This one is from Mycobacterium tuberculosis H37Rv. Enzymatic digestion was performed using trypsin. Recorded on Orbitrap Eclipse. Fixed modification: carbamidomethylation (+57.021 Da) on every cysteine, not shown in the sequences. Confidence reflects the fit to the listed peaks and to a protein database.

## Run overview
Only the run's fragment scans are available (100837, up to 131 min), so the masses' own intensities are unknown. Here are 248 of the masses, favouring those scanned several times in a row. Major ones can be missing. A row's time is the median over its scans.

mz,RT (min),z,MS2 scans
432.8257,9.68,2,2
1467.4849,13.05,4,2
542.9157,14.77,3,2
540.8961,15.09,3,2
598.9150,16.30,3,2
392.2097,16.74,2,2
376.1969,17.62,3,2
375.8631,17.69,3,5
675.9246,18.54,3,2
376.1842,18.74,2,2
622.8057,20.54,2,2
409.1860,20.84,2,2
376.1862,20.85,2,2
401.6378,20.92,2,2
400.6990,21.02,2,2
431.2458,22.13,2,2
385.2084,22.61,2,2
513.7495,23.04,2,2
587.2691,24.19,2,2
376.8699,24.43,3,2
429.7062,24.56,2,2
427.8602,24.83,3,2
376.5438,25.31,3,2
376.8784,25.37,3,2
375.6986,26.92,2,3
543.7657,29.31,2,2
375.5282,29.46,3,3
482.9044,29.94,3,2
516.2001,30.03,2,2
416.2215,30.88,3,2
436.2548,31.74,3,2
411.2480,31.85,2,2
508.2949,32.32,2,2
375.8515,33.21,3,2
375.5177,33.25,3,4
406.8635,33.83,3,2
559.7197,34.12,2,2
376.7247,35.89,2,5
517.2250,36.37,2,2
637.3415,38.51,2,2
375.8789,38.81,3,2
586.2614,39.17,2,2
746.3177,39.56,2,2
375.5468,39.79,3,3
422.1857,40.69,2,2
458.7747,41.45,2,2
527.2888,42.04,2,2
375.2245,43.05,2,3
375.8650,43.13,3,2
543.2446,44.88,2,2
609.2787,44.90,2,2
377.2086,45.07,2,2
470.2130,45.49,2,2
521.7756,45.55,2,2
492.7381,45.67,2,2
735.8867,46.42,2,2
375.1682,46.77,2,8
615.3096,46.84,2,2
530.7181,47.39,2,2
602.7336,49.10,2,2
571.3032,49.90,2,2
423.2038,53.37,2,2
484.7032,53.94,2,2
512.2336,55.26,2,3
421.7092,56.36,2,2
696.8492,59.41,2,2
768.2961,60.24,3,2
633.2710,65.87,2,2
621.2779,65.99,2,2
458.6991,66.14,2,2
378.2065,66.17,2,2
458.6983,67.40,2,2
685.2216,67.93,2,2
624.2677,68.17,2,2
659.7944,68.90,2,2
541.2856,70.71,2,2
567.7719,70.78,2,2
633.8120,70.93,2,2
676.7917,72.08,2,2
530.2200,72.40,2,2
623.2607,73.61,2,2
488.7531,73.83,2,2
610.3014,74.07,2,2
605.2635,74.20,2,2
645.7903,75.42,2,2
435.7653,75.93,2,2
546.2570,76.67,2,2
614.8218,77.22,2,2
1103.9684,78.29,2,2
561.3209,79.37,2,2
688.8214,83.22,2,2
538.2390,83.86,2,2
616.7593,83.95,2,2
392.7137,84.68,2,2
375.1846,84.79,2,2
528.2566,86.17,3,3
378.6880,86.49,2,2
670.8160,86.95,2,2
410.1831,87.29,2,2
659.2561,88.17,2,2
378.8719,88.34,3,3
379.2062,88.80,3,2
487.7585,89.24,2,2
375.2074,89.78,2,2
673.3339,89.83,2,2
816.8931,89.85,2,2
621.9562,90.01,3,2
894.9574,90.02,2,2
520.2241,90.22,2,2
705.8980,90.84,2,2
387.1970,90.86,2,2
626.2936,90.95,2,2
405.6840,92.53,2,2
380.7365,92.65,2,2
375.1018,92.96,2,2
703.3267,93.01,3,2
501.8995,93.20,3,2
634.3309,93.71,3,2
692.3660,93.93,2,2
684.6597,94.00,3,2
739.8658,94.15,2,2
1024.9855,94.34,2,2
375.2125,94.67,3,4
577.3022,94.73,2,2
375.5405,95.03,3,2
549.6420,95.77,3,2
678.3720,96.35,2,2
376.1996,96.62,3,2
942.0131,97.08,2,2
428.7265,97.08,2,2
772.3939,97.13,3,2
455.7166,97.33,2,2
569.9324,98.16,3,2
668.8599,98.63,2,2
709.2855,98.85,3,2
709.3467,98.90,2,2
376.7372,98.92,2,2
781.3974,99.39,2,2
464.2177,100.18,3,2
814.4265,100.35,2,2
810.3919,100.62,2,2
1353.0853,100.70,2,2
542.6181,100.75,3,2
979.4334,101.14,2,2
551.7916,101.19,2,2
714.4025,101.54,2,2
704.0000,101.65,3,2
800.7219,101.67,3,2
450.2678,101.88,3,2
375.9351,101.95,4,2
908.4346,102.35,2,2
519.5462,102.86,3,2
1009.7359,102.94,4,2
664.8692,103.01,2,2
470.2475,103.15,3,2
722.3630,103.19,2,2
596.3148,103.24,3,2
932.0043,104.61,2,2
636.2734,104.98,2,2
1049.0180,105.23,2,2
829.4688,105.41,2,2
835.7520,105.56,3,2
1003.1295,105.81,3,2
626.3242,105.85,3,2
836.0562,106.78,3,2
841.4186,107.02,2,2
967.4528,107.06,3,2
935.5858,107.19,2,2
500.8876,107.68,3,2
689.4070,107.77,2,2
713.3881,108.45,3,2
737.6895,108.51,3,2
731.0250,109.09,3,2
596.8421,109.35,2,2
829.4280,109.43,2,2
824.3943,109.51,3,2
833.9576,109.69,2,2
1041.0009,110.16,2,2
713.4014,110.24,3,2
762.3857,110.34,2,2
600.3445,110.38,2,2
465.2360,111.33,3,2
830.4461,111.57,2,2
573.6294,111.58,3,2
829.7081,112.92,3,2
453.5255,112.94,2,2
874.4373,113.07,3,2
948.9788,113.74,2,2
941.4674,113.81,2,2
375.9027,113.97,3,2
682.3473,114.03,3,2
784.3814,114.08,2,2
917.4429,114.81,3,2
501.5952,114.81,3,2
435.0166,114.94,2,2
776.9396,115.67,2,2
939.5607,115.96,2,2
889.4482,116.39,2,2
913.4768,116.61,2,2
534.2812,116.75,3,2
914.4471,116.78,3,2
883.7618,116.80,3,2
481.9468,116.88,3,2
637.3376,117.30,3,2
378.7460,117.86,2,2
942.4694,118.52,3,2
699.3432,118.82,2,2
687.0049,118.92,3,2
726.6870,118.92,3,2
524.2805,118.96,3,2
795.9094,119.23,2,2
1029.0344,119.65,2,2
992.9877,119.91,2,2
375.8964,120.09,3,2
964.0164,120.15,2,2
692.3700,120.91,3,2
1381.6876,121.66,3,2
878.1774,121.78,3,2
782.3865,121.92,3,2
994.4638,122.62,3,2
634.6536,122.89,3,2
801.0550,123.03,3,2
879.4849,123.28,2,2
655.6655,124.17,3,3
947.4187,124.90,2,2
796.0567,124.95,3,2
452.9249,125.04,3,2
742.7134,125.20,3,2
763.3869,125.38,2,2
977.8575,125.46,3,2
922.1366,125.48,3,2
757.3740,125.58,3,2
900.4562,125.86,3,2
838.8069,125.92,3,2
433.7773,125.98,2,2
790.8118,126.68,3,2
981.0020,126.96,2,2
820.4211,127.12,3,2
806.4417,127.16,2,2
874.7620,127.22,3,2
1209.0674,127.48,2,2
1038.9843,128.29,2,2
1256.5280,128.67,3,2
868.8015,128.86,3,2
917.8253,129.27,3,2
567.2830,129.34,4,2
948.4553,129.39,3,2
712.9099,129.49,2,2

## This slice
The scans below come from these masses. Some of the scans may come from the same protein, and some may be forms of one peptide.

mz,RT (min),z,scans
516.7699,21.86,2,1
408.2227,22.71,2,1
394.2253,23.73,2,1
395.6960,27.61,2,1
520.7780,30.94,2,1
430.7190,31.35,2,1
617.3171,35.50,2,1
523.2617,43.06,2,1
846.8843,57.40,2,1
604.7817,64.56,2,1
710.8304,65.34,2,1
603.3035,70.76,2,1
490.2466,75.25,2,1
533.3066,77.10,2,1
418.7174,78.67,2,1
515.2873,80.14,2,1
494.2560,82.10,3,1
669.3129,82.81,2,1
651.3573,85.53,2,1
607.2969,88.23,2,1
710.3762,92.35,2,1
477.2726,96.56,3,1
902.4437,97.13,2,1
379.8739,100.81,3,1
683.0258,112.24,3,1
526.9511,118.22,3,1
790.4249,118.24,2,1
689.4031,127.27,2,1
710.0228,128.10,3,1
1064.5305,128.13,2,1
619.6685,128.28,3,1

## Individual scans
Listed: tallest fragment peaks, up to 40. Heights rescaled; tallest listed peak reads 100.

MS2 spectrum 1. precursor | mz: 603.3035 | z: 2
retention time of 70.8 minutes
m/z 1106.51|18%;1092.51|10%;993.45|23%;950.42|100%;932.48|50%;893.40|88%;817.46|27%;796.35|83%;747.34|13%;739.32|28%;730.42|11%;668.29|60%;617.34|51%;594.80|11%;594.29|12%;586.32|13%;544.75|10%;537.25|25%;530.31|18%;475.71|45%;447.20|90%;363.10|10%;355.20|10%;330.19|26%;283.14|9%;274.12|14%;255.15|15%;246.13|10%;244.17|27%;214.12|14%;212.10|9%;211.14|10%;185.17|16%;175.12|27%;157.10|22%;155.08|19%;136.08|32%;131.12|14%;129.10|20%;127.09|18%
Best match: LCDSLSGAQVR
Match probability: 0.99
From: L-aspartate oxidase (nadB, P9WJJ9)
Fragment annotation: y1 175.12 | a2 246.13 | b2 274.12 | internal CDS 363.10 | y5 530.31 | precursor-NH3++ 594.80 | y6 617.34 | y7 730.42 | y8 817.46 | y9 932.48 | y10 1092.51
Apparently also in the isolation window: VGVGPGAMCTTR (2+, m/z 603.29): b2 157.10 | y4 537.25 | y5 668.29 | y6 739.32 | y7 796.35 | y8 893.40 | y9 950.42 | y11 1106.51

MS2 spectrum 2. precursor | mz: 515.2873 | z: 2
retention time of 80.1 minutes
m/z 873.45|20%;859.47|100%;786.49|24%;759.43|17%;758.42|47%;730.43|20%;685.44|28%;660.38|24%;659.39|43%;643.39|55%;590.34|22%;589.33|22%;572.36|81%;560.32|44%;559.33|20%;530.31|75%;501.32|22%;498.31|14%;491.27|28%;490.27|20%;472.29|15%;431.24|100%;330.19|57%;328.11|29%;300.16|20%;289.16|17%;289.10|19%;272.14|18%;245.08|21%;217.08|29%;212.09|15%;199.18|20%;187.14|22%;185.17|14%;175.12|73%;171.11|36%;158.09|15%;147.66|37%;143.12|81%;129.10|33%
Best match: AVTDLVGAGAR
Match probability: 0.99
From: L-aspartate oxidase (nadB, P9WJJ9)
Fragment annotation: a2 143.12 | y1-NH3 158.09 | b2 171.11 | y1 175.12 | internal TD 217.08 | y5 431.24 | y6 530.31 | y7 643.39 | y8 758.42 | y9 859.47
Apparently also in the isolation window: DETIAAIAAR (2+, m/z 515.78): b2 245.08 | y5 501.32 | y6 572.36 | y7 685.44 | y8 786.49

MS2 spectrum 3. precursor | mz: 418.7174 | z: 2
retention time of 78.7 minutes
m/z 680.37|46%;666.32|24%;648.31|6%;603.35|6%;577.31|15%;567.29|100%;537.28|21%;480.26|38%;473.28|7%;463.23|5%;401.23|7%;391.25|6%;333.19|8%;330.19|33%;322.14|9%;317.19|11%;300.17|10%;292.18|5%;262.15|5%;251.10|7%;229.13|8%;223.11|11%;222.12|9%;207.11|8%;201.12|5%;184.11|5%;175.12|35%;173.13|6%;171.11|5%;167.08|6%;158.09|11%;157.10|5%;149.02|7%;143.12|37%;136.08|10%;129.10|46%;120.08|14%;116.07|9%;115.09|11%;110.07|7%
Best match: GIEGFASR
Match probability: 0.90
Other possibilities: GLEGFASR - 0.10
From: L-aspartate oxidase (nadB, P9WJJ9) (or a close relative)
Fragment annotation, assuming the first: immonium F 120.08 | a2 143.12 | y1-NH3 158.09 | b2 171.11 | y1 175.12 | y2 262.15 | y3 333.19 | y4-NH3 463.23 | y4 480.26 | y5 537.28 | y6-H2O 648.31 | y6 666.32

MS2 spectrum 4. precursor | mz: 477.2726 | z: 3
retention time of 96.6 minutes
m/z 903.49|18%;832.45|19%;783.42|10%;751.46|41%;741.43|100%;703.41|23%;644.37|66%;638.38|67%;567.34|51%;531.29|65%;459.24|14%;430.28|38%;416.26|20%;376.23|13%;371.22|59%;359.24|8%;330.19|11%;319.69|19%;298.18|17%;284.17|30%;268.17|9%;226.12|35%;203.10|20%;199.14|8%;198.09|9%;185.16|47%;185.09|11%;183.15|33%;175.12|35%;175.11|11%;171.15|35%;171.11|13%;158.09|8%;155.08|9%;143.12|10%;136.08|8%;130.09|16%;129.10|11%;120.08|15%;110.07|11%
Best match: VVLGSAAEGETIRK
Match probability: 0.90
From: Bifunctional (p)ppGpp synthase/hydrolase RelA (relA, P9WHG9)
Fragment annotation: y1-H2O 129.10 | y1-NH3 130.09 | a2 171.15 | b2 199.14 | y10++ 531.29 | y6 703.41 | y7 832.45 | y8 903.49

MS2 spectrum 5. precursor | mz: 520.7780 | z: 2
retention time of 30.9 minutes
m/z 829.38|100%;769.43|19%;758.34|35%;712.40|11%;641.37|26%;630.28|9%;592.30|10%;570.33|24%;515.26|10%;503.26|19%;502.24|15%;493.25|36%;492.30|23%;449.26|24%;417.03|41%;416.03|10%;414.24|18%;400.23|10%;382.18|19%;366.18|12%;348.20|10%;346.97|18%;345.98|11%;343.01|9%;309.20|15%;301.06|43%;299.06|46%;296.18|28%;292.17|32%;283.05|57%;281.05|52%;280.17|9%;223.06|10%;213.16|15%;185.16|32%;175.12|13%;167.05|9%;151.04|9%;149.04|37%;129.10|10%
Best match: AAEGAAGVPAAR
Match probability: 0.90
From: HNH nuclease domain-containing protein (Rv3074, I6XG38)
Fragment annotation: y1 175.12 | y4 414.24 | y6 570.33 | y7 641.37 | y8 712.40 | y9 769.43
Apparently also in the isolation window: VLAGADDQPR (2+, m/z 521.27): b2 213.16 | y3 400.23 | y4 515.26 | y5 630.28 | y7 758.34 | y8 829.38

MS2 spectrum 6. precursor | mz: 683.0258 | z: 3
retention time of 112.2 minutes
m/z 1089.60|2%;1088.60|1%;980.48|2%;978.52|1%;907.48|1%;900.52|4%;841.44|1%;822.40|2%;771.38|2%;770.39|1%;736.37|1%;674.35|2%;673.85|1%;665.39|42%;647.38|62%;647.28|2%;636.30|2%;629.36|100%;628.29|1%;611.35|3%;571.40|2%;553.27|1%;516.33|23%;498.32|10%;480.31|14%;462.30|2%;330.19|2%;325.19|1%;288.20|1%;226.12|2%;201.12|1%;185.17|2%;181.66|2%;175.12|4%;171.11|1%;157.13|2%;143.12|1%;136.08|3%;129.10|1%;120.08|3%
Best match: ALADEKVNILSASVTTSGDR
Match probability: 0.90
From: Bifunctional (p)ppGpp synthase/hydrolase RelA (relA, P9WHG9)
Fragment annotation: a2 157.13 | y1 175.12 | y6 636.30 | y8 822.40 | b8 841.44 | y10 980.48

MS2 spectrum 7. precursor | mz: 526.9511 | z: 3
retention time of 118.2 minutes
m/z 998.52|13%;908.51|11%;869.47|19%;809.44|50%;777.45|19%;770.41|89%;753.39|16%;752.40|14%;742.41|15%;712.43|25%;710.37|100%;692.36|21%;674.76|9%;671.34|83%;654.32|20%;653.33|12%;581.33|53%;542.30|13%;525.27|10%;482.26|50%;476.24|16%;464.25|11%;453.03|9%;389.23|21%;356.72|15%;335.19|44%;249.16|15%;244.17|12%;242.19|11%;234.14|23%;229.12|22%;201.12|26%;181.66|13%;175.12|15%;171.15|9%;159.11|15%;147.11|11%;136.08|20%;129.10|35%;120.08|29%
Best match: KLENGEVVEVFTSK
Match probability: 0.99
From: Bifunctional (p)ppGpp synthase/hydrolase RelA (relA, P9WHG9)
Fragment annotation: immonium F 120.08 | y1-H2O 129.10 | y1 147.11 | internal EV-CO 201.12 | internal EV 229.12 | y2 234.14 | b2 242.19 | y3 335.19 | y4-H2O 464.25 | y4 482.26 | b5-NH3 525.27 | b5 542.30 | y5 581.33 | b6-H2O 653.33 | b6-NH3 654.32 | b6 671.34 | y6-H2O 692.36 | y6 710.37 | a7 742.41 | b7-H2O 752.40 | b7 770.41 | y7 809.44 | b8 869.47 | y8 908.51 | b9 998.52

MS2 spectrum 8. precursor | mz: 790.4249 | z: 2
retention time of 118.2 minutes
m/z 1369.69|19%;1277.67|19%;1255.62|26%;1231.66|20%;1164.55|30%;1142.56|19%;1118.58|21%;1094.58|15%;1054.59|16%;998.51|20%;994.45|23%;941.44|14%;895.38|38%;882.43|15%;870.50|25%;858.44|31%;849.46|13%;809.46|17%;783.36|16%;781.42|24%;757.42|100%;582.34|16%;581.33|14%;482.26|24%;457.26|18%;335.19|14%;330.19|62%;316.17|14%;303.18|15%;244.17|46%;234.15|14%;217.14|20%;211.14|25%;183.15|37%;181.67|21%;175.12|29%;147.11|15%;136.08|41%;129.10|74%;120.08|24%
Best match: KLENGEVVEVFTSK via the M+1 peak
Match probability: 0.90
From: Bifunctional (p)ppGpp synthase/hydrolase RelA (relA, P9WHG9)
Fragment annotation: immonium F 120.08 | y1-H2O 129.10 | y1 147.11 | y2 234.15 | y3 335.19 | y4 482.26 | y5 581.33 | y5 isotope 582.34 | precursor-NH3++ 781.42 | b9 998.51 | y10 1094.58

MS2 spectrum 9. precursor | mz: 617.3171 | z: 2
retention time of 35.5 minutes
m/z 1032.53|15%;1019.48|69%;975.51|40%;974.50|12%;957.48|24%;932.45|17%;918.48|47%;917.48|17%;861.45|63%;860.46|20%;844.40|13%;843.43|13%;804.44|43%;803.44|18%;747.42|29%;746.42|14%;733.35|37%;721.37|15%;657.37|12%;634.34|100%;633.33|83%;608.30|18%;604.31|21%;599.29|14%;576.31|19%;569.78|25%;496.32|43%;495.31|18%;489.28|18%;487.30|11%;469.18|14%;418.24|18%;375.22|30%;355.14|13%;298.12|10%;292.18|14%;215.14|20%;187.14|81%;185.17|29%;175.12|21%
Best match: LVNGESM[+15.9949]AAVAR
Match probability: 0.90
From: Bifunctional (p)ppGpp synthase/hydrolase RelA (relA, P9WHG9)
Fragment annotation: y1 175.12 | a2 185.17 | y5 487.30 | precursor-H2O++ 608.30 | y6 634.34 | y7-CH4SO 657.37 | y7 721.37 | y9-CH4SO 843.43 | y10-CH4SO 957.48

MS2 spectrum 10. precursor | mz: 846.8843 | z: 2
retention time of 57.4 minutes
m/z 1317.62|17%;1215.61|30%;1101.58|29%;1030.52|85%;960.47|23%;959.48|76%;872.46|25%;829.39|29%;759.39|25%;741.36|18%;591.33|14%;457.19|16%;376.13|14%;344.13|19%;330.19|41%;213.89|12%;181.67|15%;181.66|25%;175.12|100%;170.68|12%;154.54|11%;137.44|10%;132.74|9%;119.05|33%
Best match: TDCTNAASLQQQAER
Match probability: 0.99
From: Bifunctional (p)ppGpp synthase/hydrolase RelA (relA, P9WHG9)
Fragment annotation: y1 175.12 | internal CTN 376.13 | y6-H2O 741.36 | y6 759.39 | y7 872.46 | y8 959.48 | y9 1030.52 | y10 1101.58 | y11 1215.61

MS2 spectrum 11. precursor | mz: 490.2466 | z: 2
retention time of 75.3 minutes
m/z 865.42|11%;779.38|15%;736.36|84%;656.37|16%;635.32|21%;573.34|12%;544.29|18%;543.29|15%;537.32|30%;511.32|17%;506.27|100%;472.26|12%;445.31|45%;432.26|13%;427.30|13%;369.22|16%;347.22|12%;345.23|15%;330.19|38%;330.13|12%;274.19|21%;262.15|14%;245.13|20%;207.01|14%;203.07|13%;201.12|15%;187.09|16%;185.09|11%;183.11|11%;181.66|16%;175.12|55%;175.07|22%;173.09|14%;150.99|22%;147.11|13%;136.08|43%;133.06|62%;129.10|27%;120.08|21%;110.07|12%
Best match: SGVTEPFSR
Match probability: 0.99
From: Transcriptional repressor NrdR (nrdR, P9WIZ1)
Fragment annotation: immonium F 120.08 | y1 175.12 | y2-NH3 245.13 | y2 262.15 | y4 506.27 | y5 635.32 | y6 736.36

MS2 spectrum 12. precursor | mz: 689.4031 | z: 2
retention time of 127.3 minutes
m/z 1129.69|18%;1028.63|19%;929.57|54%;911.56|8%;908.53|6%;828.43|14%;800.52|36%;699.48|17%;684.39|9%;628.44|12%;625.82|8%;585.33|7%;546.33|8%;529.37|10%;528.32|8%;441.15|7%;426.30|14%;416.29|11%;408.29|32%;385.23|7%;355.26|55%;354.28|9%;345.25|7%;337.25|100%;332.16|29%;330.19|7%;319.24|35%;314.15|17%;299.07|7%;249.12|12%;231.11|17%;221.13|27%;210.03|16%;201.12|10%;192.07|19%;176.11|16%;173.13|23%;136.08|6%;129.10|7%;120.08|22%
Best match: FTTVETAVLAVVK
Match probability: 0.99
From: Transcriptional repressor NrdR (nrdR, P9WIZ1)
Fragment annotation: immonium F 120.08 | y1-H2O 129.10 | internal TV-CO 173.13 | internal TV 201.12 | a2 221.13 | b2-H2O 231.11 | b2 249.12 | b3-H2O 332.16 | y3 345.25 | y4 416.29 | y5 529.37 | y6 628.44 | y7 699.48 | y8 800.52 | y9-H2O 911.56 | y9 929.57 | y10 1028.63 | y11 1129.69

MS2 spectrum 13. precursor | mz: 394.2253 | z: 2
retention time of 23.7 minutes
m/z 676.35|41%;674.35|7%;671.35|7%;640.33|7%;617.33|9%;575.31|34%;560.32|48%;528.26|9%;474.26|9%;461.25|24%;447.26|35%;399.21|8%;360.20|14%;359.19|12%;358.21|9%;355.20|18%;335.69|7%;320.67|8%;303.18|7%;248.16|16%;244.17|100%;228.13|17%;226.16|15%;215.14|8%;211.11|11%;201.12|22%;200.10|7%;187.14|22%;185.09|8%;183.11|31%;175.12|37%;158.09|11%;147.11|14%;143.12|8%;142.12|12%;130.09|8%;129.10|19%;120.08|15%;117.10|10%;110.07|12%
Best match: VQVTGAGR
Match probability: 0.99
From: Galactofuranosyltransferase GlfT2 (glfT2, O53585)
Fragment annotation: y1-NH3 158.09 | y1 175.12 | b2-NH3 211.11 | b2 228.13 | y3 303.18 | y7-H2O++ 335.69 | y4 360.20 | y5 461.25 | y6 560.32 | y7-NH3 671.35

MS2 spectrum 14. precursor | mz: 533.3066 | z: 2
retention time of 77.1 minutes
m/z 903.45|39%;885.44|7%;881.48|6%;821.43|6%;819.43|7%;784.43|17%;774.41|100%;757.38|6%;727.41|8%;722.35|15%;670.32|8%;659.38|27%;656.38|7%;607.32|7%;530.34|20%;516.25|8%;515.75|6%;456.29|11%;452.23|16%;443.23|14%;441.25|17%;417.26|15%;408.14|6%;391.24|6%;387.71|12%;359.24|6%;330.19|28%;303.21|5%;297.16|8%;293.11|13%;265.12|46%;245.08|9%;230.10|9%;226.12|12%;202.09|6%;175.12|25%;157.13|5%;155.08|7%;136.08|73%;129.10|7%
Best match: AIPGAAEPIAR
Match probability: 0.99
From: Probable integral membrane protein (Rv1140, O06540)
Fragment annotation: a2 157.13 | y1 175.12 | y3 359.24 | y9++ 441.25 | y4 456.29 | y6 656.38 | y7 727.41 | y8 784.43 | y9 881.48
Apparently also in the isolation window: YEDEINKR (2+, m/z 533.76): b2 293.11 | y2 303.21 | b3 408.14 | y3 417.26 | y4 530.34 | y5 659.38 | y6 774.41 | y7 903.45

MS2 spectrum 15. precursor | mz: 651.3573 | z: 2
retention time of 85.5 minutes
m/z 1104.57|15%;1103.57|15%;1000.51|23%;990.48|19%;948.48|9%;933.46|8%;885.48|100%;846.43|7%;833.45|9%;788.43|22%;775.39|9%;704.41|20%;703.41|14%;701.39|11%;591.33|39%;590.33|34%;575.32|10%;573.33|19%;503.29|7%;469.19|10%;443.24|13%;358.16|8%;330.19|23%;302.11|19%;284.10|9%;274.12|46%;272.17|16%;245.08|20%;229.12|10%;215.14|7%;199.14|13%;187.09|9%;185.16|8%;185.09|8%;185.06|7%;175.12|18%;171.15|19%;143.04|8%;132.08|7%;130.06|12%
Relative to scan 4, this peptide measures about 128.10 Da lighter. Shared peaks include scan 4's b2. Moved by the same mass: scan 4's y6 to 575.32 (y5 here), y8 to 775.39 (y7 here).
Best match: VVLGSAAEGETIR
Match probability: 0.99
From: Bifunctional (p)ppGpp synthase/hydrolase RelA (relA, P9WHG9)
Fragment annotation: a2 171.15 | y1 175.12 | b2 199.14 | y5 575.32 | y7 775.39 | y8 846.43 | y9 933.46 | y10 990.48 | y11 1103.57 | y11 isotope 1104.57
Apparently also in the isolation window: DWDPSQSTLPR (2+, m/z 651.31): y2 272.17 | b2 302.11 | y5 573.33 | y6 701.39 | y7 788.43 | y8 885.48 | y9 1000.51

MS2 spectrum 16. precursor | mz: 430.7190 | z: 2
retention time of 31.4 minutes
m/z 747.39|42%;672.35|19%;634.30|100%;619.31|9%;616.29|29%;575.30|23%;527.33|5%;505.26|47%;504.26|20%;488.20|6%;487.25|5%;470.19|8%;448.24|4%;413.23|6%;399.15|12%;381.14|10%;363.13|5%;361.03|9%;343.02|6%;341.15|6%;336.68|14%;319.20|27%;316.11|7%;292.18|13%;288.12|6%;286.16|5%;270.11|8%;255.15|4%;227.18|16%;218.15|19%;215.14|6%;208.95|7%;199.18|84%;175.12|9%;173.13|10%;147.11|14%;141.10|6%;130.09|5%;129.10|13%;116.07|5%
Best match: STPATMPR
Match probability: 0.90
From: Bifunctional (p)ppGpp synthase/hydrolase RelA (relA, P9WHG9)
Fragment annotation: y1 175.12 | y2-NH3 255.15 | y6++ 336.68 | y4 504.26 | y5 575.30 | y6 672.35
Apparently also in the isolation window: LLEGETAK (2+, m/z 430.74): y1 147.11 | y2 218.15 | b2 227.18 | y3 319.20 | y4 448.24 | y5 505.26 | y6 634.30 | y7 747.39

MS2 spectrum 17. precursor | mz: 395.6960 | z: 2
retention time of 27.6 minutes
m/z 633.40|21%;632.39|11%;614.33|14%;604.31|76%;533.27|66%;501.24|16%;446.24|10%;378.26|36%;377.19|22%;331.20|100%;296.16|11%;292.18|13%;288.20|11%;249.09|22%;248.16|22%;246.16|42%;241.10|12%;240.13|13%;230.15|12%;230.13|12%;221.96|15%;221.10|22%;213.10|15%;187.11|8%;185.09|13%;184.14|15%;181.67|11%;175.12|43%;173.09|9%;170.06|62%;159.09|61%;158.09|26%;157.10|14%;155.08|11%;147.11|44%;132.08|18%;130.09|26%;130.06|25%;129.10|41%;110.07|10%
Best match: WASAEAR
Match probability: 0.99
From: (2E,6E)-farnesyl diphosphate synthase (Rv3398c, P9WKH1)
Fragment annotation: y1-NH3 158.09 | immonium W 159.09 | y1 175.12 | a2 230.13 | y2 246.16 | y4 446.24 | y5 533.27 | y6 604.31

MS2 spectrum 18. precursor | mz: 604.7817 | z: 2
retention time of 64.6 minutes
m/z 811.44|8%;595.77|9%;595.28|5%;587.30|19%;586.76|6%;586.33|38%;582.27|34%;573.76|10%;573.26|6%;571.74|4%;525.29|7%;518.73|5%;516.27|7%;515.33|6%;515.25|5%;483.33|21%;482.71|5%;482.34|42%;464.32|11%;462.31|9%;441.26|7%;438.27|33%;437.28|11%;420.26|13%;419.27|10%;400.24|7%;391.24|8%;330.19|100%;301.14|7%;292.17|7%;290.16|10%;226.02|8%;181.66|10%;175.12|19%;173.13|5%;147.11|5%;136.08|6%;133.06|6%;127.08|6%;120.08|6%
Best match: no confident match

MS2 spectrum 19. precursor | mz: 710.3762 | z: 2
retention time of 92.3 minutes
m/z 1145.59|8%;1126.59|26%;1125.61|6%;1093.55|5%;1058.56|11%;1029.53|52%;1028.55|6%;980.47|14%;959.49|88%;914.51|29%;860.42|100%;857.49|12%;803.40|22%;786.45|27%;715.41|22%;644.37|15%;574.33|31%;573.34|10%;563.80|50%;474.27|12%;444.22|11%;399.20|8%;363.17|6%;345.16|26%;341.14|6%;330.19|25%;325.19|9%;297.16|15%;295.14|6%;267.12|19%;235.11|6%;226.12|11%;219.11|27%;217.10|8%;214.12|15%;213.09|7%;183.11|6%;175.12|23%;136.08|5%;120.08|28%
Relative to scan 6, the neutral mass is about 627.32 Da lighter. Shared peaks include scan 6's y1 and y10. Moved by the same mass: that scan's b8 to 214.12 (b2 here).
Best match: VNILSASVTTSGDR
Match probability: 0.90
From: Bifunctional (p)ppGpp synthase/hydrolase RelA (relA, P9WHG9)
Fragment annotation: y1 175.12 | b2 214.12 | y10 980.47 | y11 1093.55
Apparently also in the isolation window: YMPNGAAAAVGLER (2+, m/z 710.36): y4 474.27 | y5 573.34 | y6 644.37 | y7 715.41 | y8 786.45 | y9 857.49 | y10 914.51 | y11 1028.55 | y12 1125.61

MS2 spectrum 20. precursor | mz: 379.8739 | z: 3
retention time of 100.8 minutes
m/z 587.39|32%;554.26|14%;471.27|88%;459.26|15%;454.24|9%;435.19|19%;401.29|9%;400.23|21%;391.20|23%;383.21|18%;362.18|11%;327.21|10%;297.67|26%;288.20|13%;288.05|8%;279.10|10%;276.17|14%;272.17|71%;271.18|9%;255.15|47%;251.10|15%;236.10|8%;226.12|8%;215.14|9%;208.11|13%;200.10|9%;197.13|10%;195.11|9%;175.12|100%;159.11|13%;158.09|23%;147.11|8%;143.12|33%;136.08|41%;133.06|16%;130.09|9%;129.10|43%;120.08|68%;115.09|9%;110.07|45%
Best match: FKDYIAQPR
Match probability: 0.98
From: Bifunctional (p)ppGpp synthase/hydrolase RelA (relA, P9WHG9)
Fragment annotation: immonium F 120.08 | immonium Y 136.08 | y1-NH3 158.09 | y1 175.12 | internal AQ 200.10 | internal QP 226.12 | internal DY-CO 251.10 | y2-NH3 255.15 | y2 272.17 | b2 276.17 | internal DY 279.10 | y3-NH3 383.21 | b3 391.20 | y3 400.23 | y4-NH3 454.24 | y4 471.27 | b4 554.26

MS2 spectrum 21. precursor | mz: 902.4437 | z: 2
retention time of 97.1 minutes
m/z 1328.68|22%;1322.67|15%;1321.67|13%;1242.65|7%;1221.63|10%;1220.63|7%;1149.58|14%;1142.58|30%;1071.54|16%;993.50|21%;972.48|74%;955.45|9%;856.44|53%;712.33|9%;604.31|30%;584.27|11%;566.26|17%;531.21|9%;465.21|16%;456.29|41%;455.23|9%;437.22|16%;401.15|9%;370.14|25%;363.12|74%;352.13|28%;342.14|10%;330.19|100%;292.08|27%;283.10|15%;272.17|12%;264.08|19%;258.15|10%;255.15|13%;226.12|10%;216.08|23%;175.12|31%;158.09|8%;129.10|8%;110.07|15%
Best match: [-17.0265]-QGNSITAGVHPMGDLAPR
Match probability: 0.99
From: L-aspartate oxidase (nadB, P9WJJ9)
Fragment annotation: immonium H 110.07 | y1-NH3 158.09 | y1 175.12 | y2-NH3 255.15 | y2 272.17 | b3 283.10 | a4 342.14 | b4-H2O 352.13 | b4 370.14 | internal PMGD 401.15 | y4 456.29 | b5-H2O 465.21 | b6-H2O 566.26 | b6 584.27 | b8 712.33 | y8 856.44 | y9 993.50 | y11 1149.58 | y12 1220.63 | y12 isotope 1221.63 | y13 1321.67 | y13 isotope 1322.67

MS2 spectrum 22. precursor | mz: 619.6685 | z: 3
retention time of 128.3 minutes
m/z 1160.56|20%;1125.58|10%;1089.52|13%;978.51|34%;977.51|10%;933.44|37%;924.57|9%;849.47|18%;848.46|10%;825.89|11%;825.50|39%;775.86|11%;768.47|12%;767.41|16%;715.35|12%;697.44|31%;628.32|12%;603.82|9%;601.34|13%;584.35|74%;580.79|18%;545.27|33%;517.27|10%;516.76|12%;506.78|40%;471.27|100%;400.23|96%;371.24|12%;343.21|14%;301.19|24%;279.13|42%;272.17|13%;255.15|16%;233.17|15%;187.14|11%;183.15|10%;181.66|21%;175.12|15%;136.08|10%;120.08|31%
Best match: TAALM[+15.9949]AASAEVGALLAGAPR
Match probability: 0.99
From: (2E,6E)-farnesyl diphosphate synthase (Rv3398c, P9WKH1)
Fragment annotation: y1 175.12 | y2-NH3 255.15 | y2 272.17 | y3 343.21 | y4 400.23 | y5 471.27 | y6 584.35 | b7-H2O 628.32 | y7 697.44 | b8-H2O 715.35 | y8 768.47 | y9 825.50 | y10 924.57 | b10 933.44 | b12 1089.52 | b13 1160.56

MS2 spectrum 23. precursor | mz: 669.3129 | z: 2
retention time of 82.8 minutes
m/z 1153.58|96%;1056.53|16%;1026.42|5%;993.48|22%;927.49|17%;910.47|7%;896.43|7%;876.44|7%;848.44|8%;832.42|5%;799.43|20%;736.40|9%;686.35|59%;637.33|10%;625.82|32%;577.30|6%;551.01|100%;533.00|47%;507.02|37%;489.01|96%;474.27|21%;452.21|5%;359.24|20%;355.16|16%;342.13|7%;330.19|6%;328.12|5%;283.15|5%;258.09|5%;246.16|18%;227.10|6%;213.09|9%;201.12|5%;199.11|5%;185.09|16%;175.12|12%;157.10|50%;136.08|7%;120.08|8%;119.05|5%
Best match: ATGDPCVYLDAR
Match probability: 0.90
From: L-aspartate oxidase (nadB, P9WJJ9)
Fragment annotation: immonium Y 136.08 | y1 175.12 | y2 246.16 | y4 474.27 | y5 637.33 | y6 736.40 | y7 896.43 | y8 993.48
Apparently also in the isolation window: SPPEQLPDDIAR (2+, m/z 669.34): b2 185.09 | y3 359.24 | y6 686.35 | y7 799.43 | y8 927.49 | y9 1056.53 | y10 1153.58

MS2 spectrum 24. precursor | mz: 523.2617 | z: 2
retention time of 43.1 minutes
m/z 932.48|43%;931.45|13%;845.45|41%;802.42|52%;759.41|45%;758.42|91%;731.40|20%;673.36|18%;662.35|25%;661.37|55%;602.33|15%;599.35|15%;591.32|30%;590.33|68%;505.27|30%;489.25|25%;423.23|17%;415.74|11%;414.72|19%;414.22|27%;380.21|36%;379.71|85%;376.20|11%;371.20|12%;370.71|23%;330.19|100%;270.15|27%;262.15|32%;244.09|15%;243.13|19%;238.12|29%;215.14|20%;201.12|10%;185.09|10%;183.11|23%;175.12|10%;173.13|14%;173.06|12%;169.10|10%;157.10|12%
Best match: DGAAGADLEVK
Match probability: 0.90
From: GTPase Obg (obg, P9WMT1)
Fragment annotation: b2 173.06 | b3 244.09 | y7 731.40 | y8 802.42
Apparently also in the isolation window: LSSPATLNSR (2+, m/z 523.29): y1 175.12 | b2 201.12 | y2 262.15 | y3 376.20 | y5 590.33 | y6 661.37 | y7 758.42 | y8 845.45 | y9 932.48

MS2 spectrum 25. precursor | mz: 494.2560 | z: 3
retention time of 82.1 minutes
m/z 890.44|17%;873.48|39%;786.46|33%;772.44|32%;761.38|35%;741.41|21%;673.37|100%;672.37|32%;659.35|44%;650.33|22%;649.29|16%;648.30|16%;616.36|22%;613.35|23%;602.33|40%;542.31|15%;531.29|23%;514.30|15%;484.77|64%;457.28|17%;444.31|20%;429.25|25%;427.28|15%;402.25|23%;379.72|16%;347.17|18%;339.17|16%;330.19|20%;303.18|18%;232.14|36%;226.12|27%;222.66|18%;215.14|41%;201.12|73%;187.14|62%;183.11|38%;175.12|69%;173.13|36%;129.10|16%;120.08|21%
Best match: IVHAGGDATGAEVQR
Match probability: 0.99
From: L-aspartate oxidase (nadB, P9WJJ9)
Fragment annotation: y1 175.12 | y2 303.18 | y3 402.25 | y4 531.29 | y5 602.33 | b7 650.33 | y6 659.35

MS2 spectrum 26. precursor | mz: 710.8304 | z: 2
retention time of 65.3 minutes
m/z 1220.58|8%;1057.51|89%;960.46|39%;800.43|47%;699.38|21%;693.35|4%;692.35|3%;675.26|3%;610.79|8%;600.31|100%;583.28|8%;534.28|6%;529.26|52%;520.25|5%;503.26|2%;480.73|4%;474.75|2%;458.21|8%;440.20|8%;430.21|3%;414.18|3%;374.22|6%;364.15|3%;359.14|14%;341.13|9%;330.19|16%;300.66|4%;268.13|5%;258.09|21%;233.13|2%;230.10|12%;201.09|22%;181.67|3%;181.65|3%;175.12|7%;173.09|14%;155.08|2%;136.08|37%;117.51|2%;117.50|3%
Best match: AEYPCTVPEQAR
Match probability: 0.99
From: L-aspartate oxidase (nadB, P9WJJ9)
Fragment annotation: immonium Y 136.08 | a2 173.09 | y1 175.12 | b2 201.09 | internal PC-CO 230.10 | internal PC 258.09 | internal PCT-H2O 341.13 | internal PCT 359.14 | b3 364.15 | y3 374.22 | internal PCTV 458.21 | y8++ 480.73 | y4 503.26 | y9-H2O++ 520.25 | y9++ 529.26 | y5-NH3 583.28 | y5 600.31 | y10++ 610.79 | y6 699.38 | y7 800.43 | y8 960.46 | y9 1057.51 | y10 1220.58

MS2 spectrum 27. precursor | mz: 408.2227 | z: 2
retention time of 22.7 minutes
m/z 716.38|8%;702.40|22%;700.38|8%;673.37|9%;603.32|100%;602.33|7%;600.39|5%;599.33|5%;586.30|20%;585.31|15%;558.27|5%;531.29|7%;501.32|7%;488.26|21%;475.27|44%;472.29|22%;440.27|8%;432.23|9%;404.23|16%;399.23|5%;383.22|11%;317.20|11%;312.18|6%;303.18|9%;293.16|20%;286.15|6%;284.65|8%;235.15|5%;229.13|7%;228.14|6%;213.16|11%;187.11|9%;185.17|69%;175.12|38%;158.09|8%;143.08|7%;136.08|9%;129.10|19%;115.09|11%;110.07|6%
Best match: AAAAVDAAR
Match probability: 0.99
From: HNH nuclease domain-containing protein (Rv3074, I6XG38)
Fragment annotation: a2 115.09 | b2 143.08 | y1-NH3 158.09 | y1 175.12 | y2-NH3 229.13 | y6-NH3++ 293.16 | y3 317.20 | y4 432.23 | y5 531.29 | y6-NH3 585.31 | y6 602.33 | y7 673.37
Apparently also in the isolation window: IVQATGAR (2+, m/z 408.24): b2 213.16 | y3 303.18 | y4 404.23 | y5 475.27 | y7 702.40

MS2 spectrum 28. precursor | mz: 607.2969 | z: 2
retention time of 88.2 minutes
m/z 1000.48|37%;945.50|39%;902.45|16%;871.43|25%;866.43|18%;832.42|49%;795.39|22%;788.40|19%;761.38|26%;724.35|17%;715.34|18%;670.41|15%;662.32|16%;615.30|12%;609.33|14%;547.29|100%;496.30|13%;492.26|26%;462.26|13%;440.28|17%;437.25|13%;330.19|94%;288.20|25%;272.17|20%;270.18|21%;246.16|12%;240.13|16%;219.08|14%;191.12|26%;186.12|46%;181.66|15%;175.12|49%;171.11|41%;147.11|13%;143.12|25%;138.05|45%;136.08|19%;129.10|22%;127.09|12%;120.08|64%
Best match: NVEGVYDVYR
Match probability: 0.99
From: Bifunctional (p)ppGpp synthase/hydrolase RelA (relA, P9WHG9)
Fragment annotation: immonium Y 136.08 | y1 175.12 | a2 186.12 | y3 437.25 | b6 662.32 | y5 715.34 | y7 871.43 | y8 1000.48
Apparently also in the isolation window: FAQAADFSVEK (2+, m/z 606.80): y1 147.11 | y4 462.26 | y5 609.33 | y6 724.35 | y7 795.39 | y8 866.43

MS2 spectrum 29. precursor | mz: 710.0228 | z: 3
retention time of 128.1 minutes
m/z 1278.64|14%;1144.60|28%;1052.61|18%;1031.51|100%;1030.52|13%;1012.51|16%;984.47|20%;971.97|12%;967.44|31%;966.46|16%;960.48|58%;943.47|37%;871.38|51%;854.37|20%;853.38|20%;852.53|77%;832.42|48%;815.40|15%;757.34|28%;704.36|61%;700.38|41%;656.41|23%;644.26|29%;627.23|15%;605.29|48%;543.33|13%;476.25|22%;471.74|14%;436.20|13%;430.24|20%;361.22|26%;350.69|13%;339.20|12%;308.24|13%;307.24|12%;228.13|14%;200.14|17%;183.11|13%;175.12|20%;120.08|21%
Best match: QVDDDALNLLAQQVEDSVR
Match probability: 0.99
From: Transcriptional repressor NrdR (nrdR, P9WIZ1)
Fragment annotation: y1 175.12 | a2 200.14 | b2 228.13 | y3 361.22 | y8-H2O++ 471.74 | y4 476.25 | y5 605.29 | b6-NH3 627.23 | b6 644.26 | y6 704.36 | b7 757.34 | y7-NH3 815.40 | y7 832.42 | b8-H2O 853.38 | b8 871.38 | y8 960.48 | b9-H2O 966.46 | b9-NH3 967.44 | b9 984.47 | y9 1031.51 | y10 1144.60 | b12-H2O 1278.64
Apparently also in the isolation window: AVTDRDVSVSFTPVLIPASR (3+, m/z 710.72): y4 430.24 | y5 543.33 | y6 656.41 | y8 852.53 | b10 1030.52

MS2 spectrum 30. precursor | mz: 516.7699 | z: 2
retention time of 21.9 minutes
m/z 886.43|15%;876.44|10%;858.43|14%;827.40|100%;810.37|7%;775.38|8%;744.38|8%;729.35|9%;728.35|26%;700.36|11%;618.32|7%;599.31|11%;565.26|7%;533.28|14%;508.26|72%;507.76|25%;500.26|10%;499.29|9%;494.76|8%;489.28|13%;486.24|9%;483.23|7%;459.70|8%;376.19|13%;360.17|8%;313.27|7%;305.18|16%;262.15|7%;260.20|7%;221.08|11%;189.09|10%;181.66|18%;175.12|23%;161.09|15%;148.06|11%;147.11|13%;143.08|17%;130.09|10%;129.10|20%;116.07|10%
Best match: REEALETGK
Match probability: 0.95
From: Bifunctional (p)ppGpp synthase/hydrolase RelA (relA, P9WHG9)
Fragment annotation: y1-H2O 129.10 | y1-NH3 130.09 | y1 147.11 | y3 305.18 | b4 486.24 | precursor-H2O++ 507.76 | precursor-NH3++ 508.26 | b5 599.31 | b6 728.35 | y8-H2O 858.43 | y8 876.44 | b8 886.43

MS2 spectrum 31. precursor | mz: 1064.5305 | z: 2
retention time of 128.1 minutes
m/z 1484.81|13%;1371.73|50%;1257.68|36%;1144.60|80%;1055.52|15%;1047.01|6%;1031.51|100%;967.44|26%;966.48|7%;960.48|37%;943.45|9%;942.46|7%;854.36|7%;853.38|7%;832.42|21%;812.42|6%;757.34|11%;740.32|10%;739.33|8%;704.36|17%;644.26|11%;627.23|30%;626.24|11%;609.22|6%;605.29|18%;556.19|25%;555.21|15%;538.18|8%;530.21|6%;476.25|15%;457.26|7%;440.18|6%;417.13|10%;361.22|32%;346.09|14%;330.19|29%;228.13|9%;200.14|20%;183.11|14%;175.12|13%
The same neutral mass as scan 29, at another charge and at about the same time. The peaks in common include that scan's y3, y4, y5, y6, y7, y8, y9 and y10.
Best match: QVDDDALNLLAQQVEDSVR
Match probability: 0.99
From: Transcriptional repressor NrdR (nrdR, P9WIZ1)
Fragment annotation: y1 175.12 | a2 200.14 | b2 228.13 | internal DDD 346.09 | y3 361.22 | internal DDDA 417.13 | b4-H2O 440.18 | y4 476.25 | b5-H2O 555.21 | b5-NH3 556.19 | y5 605.29 | b6-H2O 626.24 | b6-NH3 627.23 | b6 644.26 | y6 704.36 | b7-H2O 739.33 | b7-NH3 740.32 | b7 757.34 | y7 832.42 | b8-H2O 853.38 | b8-NH3 854.36 | y8-H2O 942.46 | y8-NH3 943.45 | y8 960.48 | b9-NH3 967.44 | y9 1031.51 | precursor-H2O++ 1055.52 | y10 1144.60 | y11 1257.68 | y12 1371.73 | y13 1484.81

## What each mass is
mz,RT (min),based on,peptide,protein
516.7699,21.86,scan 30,REEALETGK,relA
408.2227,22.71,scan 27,AAAAVDAAR,HNH nuclease domain-containing protein (I6XG38)
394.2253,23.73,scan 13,VQVTGAGR,glfT2
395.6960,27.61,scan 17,WASAEAR,Rv3398c
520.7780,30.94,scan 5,AAEGAAGVPAAR,HNH nuclease domain-containing protein (I6XG38)
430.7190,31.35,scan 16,STPATMPR,relA
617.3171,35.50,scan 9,LVNGESM[+15.9949]AAVAR,relA
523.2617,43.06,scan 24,DGAAGADLEVK,obg
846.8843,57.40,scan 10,TDCTNAASLQQQAER,relA
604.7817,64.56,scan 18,unknown,-
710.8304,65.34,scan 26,AEYPCTVPEQAR,nadB
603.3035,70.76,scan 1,LCDSLSGAQVR,nadB
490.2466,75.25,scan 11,SGVTEPFSR,nrdR
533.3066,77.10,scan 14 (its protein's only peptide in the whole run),AIPGAAEPIAR,Probable integral membrane protein (O06540) (rests on one peptide)
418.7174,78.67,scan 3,GIEGFASR,nadB (or a close relative)
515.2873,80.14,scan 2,AVTDLVGAGAR,nadB
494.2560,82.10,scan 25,IVHAGGDATGAEVQR,nadB
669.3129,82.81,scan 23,ATGDPCVYLDAR,nadB
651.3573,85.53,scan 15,VVLGSAAEGETIR,relA
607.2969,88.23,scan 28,NVEGVYDVYR,relA
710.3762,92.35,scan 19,VNILSASVTTSGDR,relA
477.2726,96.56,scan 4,VVLGSAAEGETIRK,relA
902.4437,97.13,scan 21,[-17.0265]-QGNSITAGVHPMGDLAPR,nadB
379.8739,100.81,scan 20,FKDYIAQPR,relA
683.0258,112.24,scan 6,ALADEKVNILSASVTTSGDR,relA
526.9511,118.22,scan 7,KLENGEVVEVFTSK,relA
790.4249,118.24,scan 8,KLENGEVVEVFTSK via the M+1 peak,relA
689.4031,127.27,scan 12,FTTVETAVLAVVK,nrdR
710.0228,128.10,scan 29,QVDDDALNLLAQQVEDSVR,nrdR
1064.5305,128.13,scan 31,QVDDDALNLLAQQVEDSVR,nrdR
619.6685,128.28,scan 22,TAALM[+15.9949]AASAEVGALLAGAPR,Rv3398c

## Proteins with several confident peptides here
- Scans 1, 2, 3, 21, 23, 25 and 26: 7 peptides of L-aspartate oxidase (nadB, P9WJJ9). These scans cover residues 97-107, 129-143, 264-281, 294-313, 447-457 and 494-505 of its 527 residues. 1 of the peptides could also come from a close relative.
- Scans 4, 6, 7, 8, 9, 10, 15, 16, 19, 20, 28 and 30: 11 peptides of Bifunctional (p)ppGpp synthase/hydrolase RelA (relA, P9WHG9). These scans cover residues 114-127, 297-305, 448-461, 493-501, 518-529, 575-582, 631-645, 680-699 and 724-733 of its 738 residues.
- Scans 5 and 27: 2 peptides of HNH nuclease domain-containing protein (Rv3074, I6XG38). These scans cover residues 38-46 and 48-59 of its 424 residues.
- Scans 11, 12, 29 and 31: 3 peptides of Transcriptional repressor NrdR (nrdR, P9WIZ1). These scans cover residues 38-50, 52-60 and 75-93 of its 154 residues.
- Scans 17 and 22: 2 peptides of (2E,6E)-farnesyl diphosphate synthase (Rv3398c, P9WKH1). These scans cover residues 202-221 and 318-324 of its 359 residues.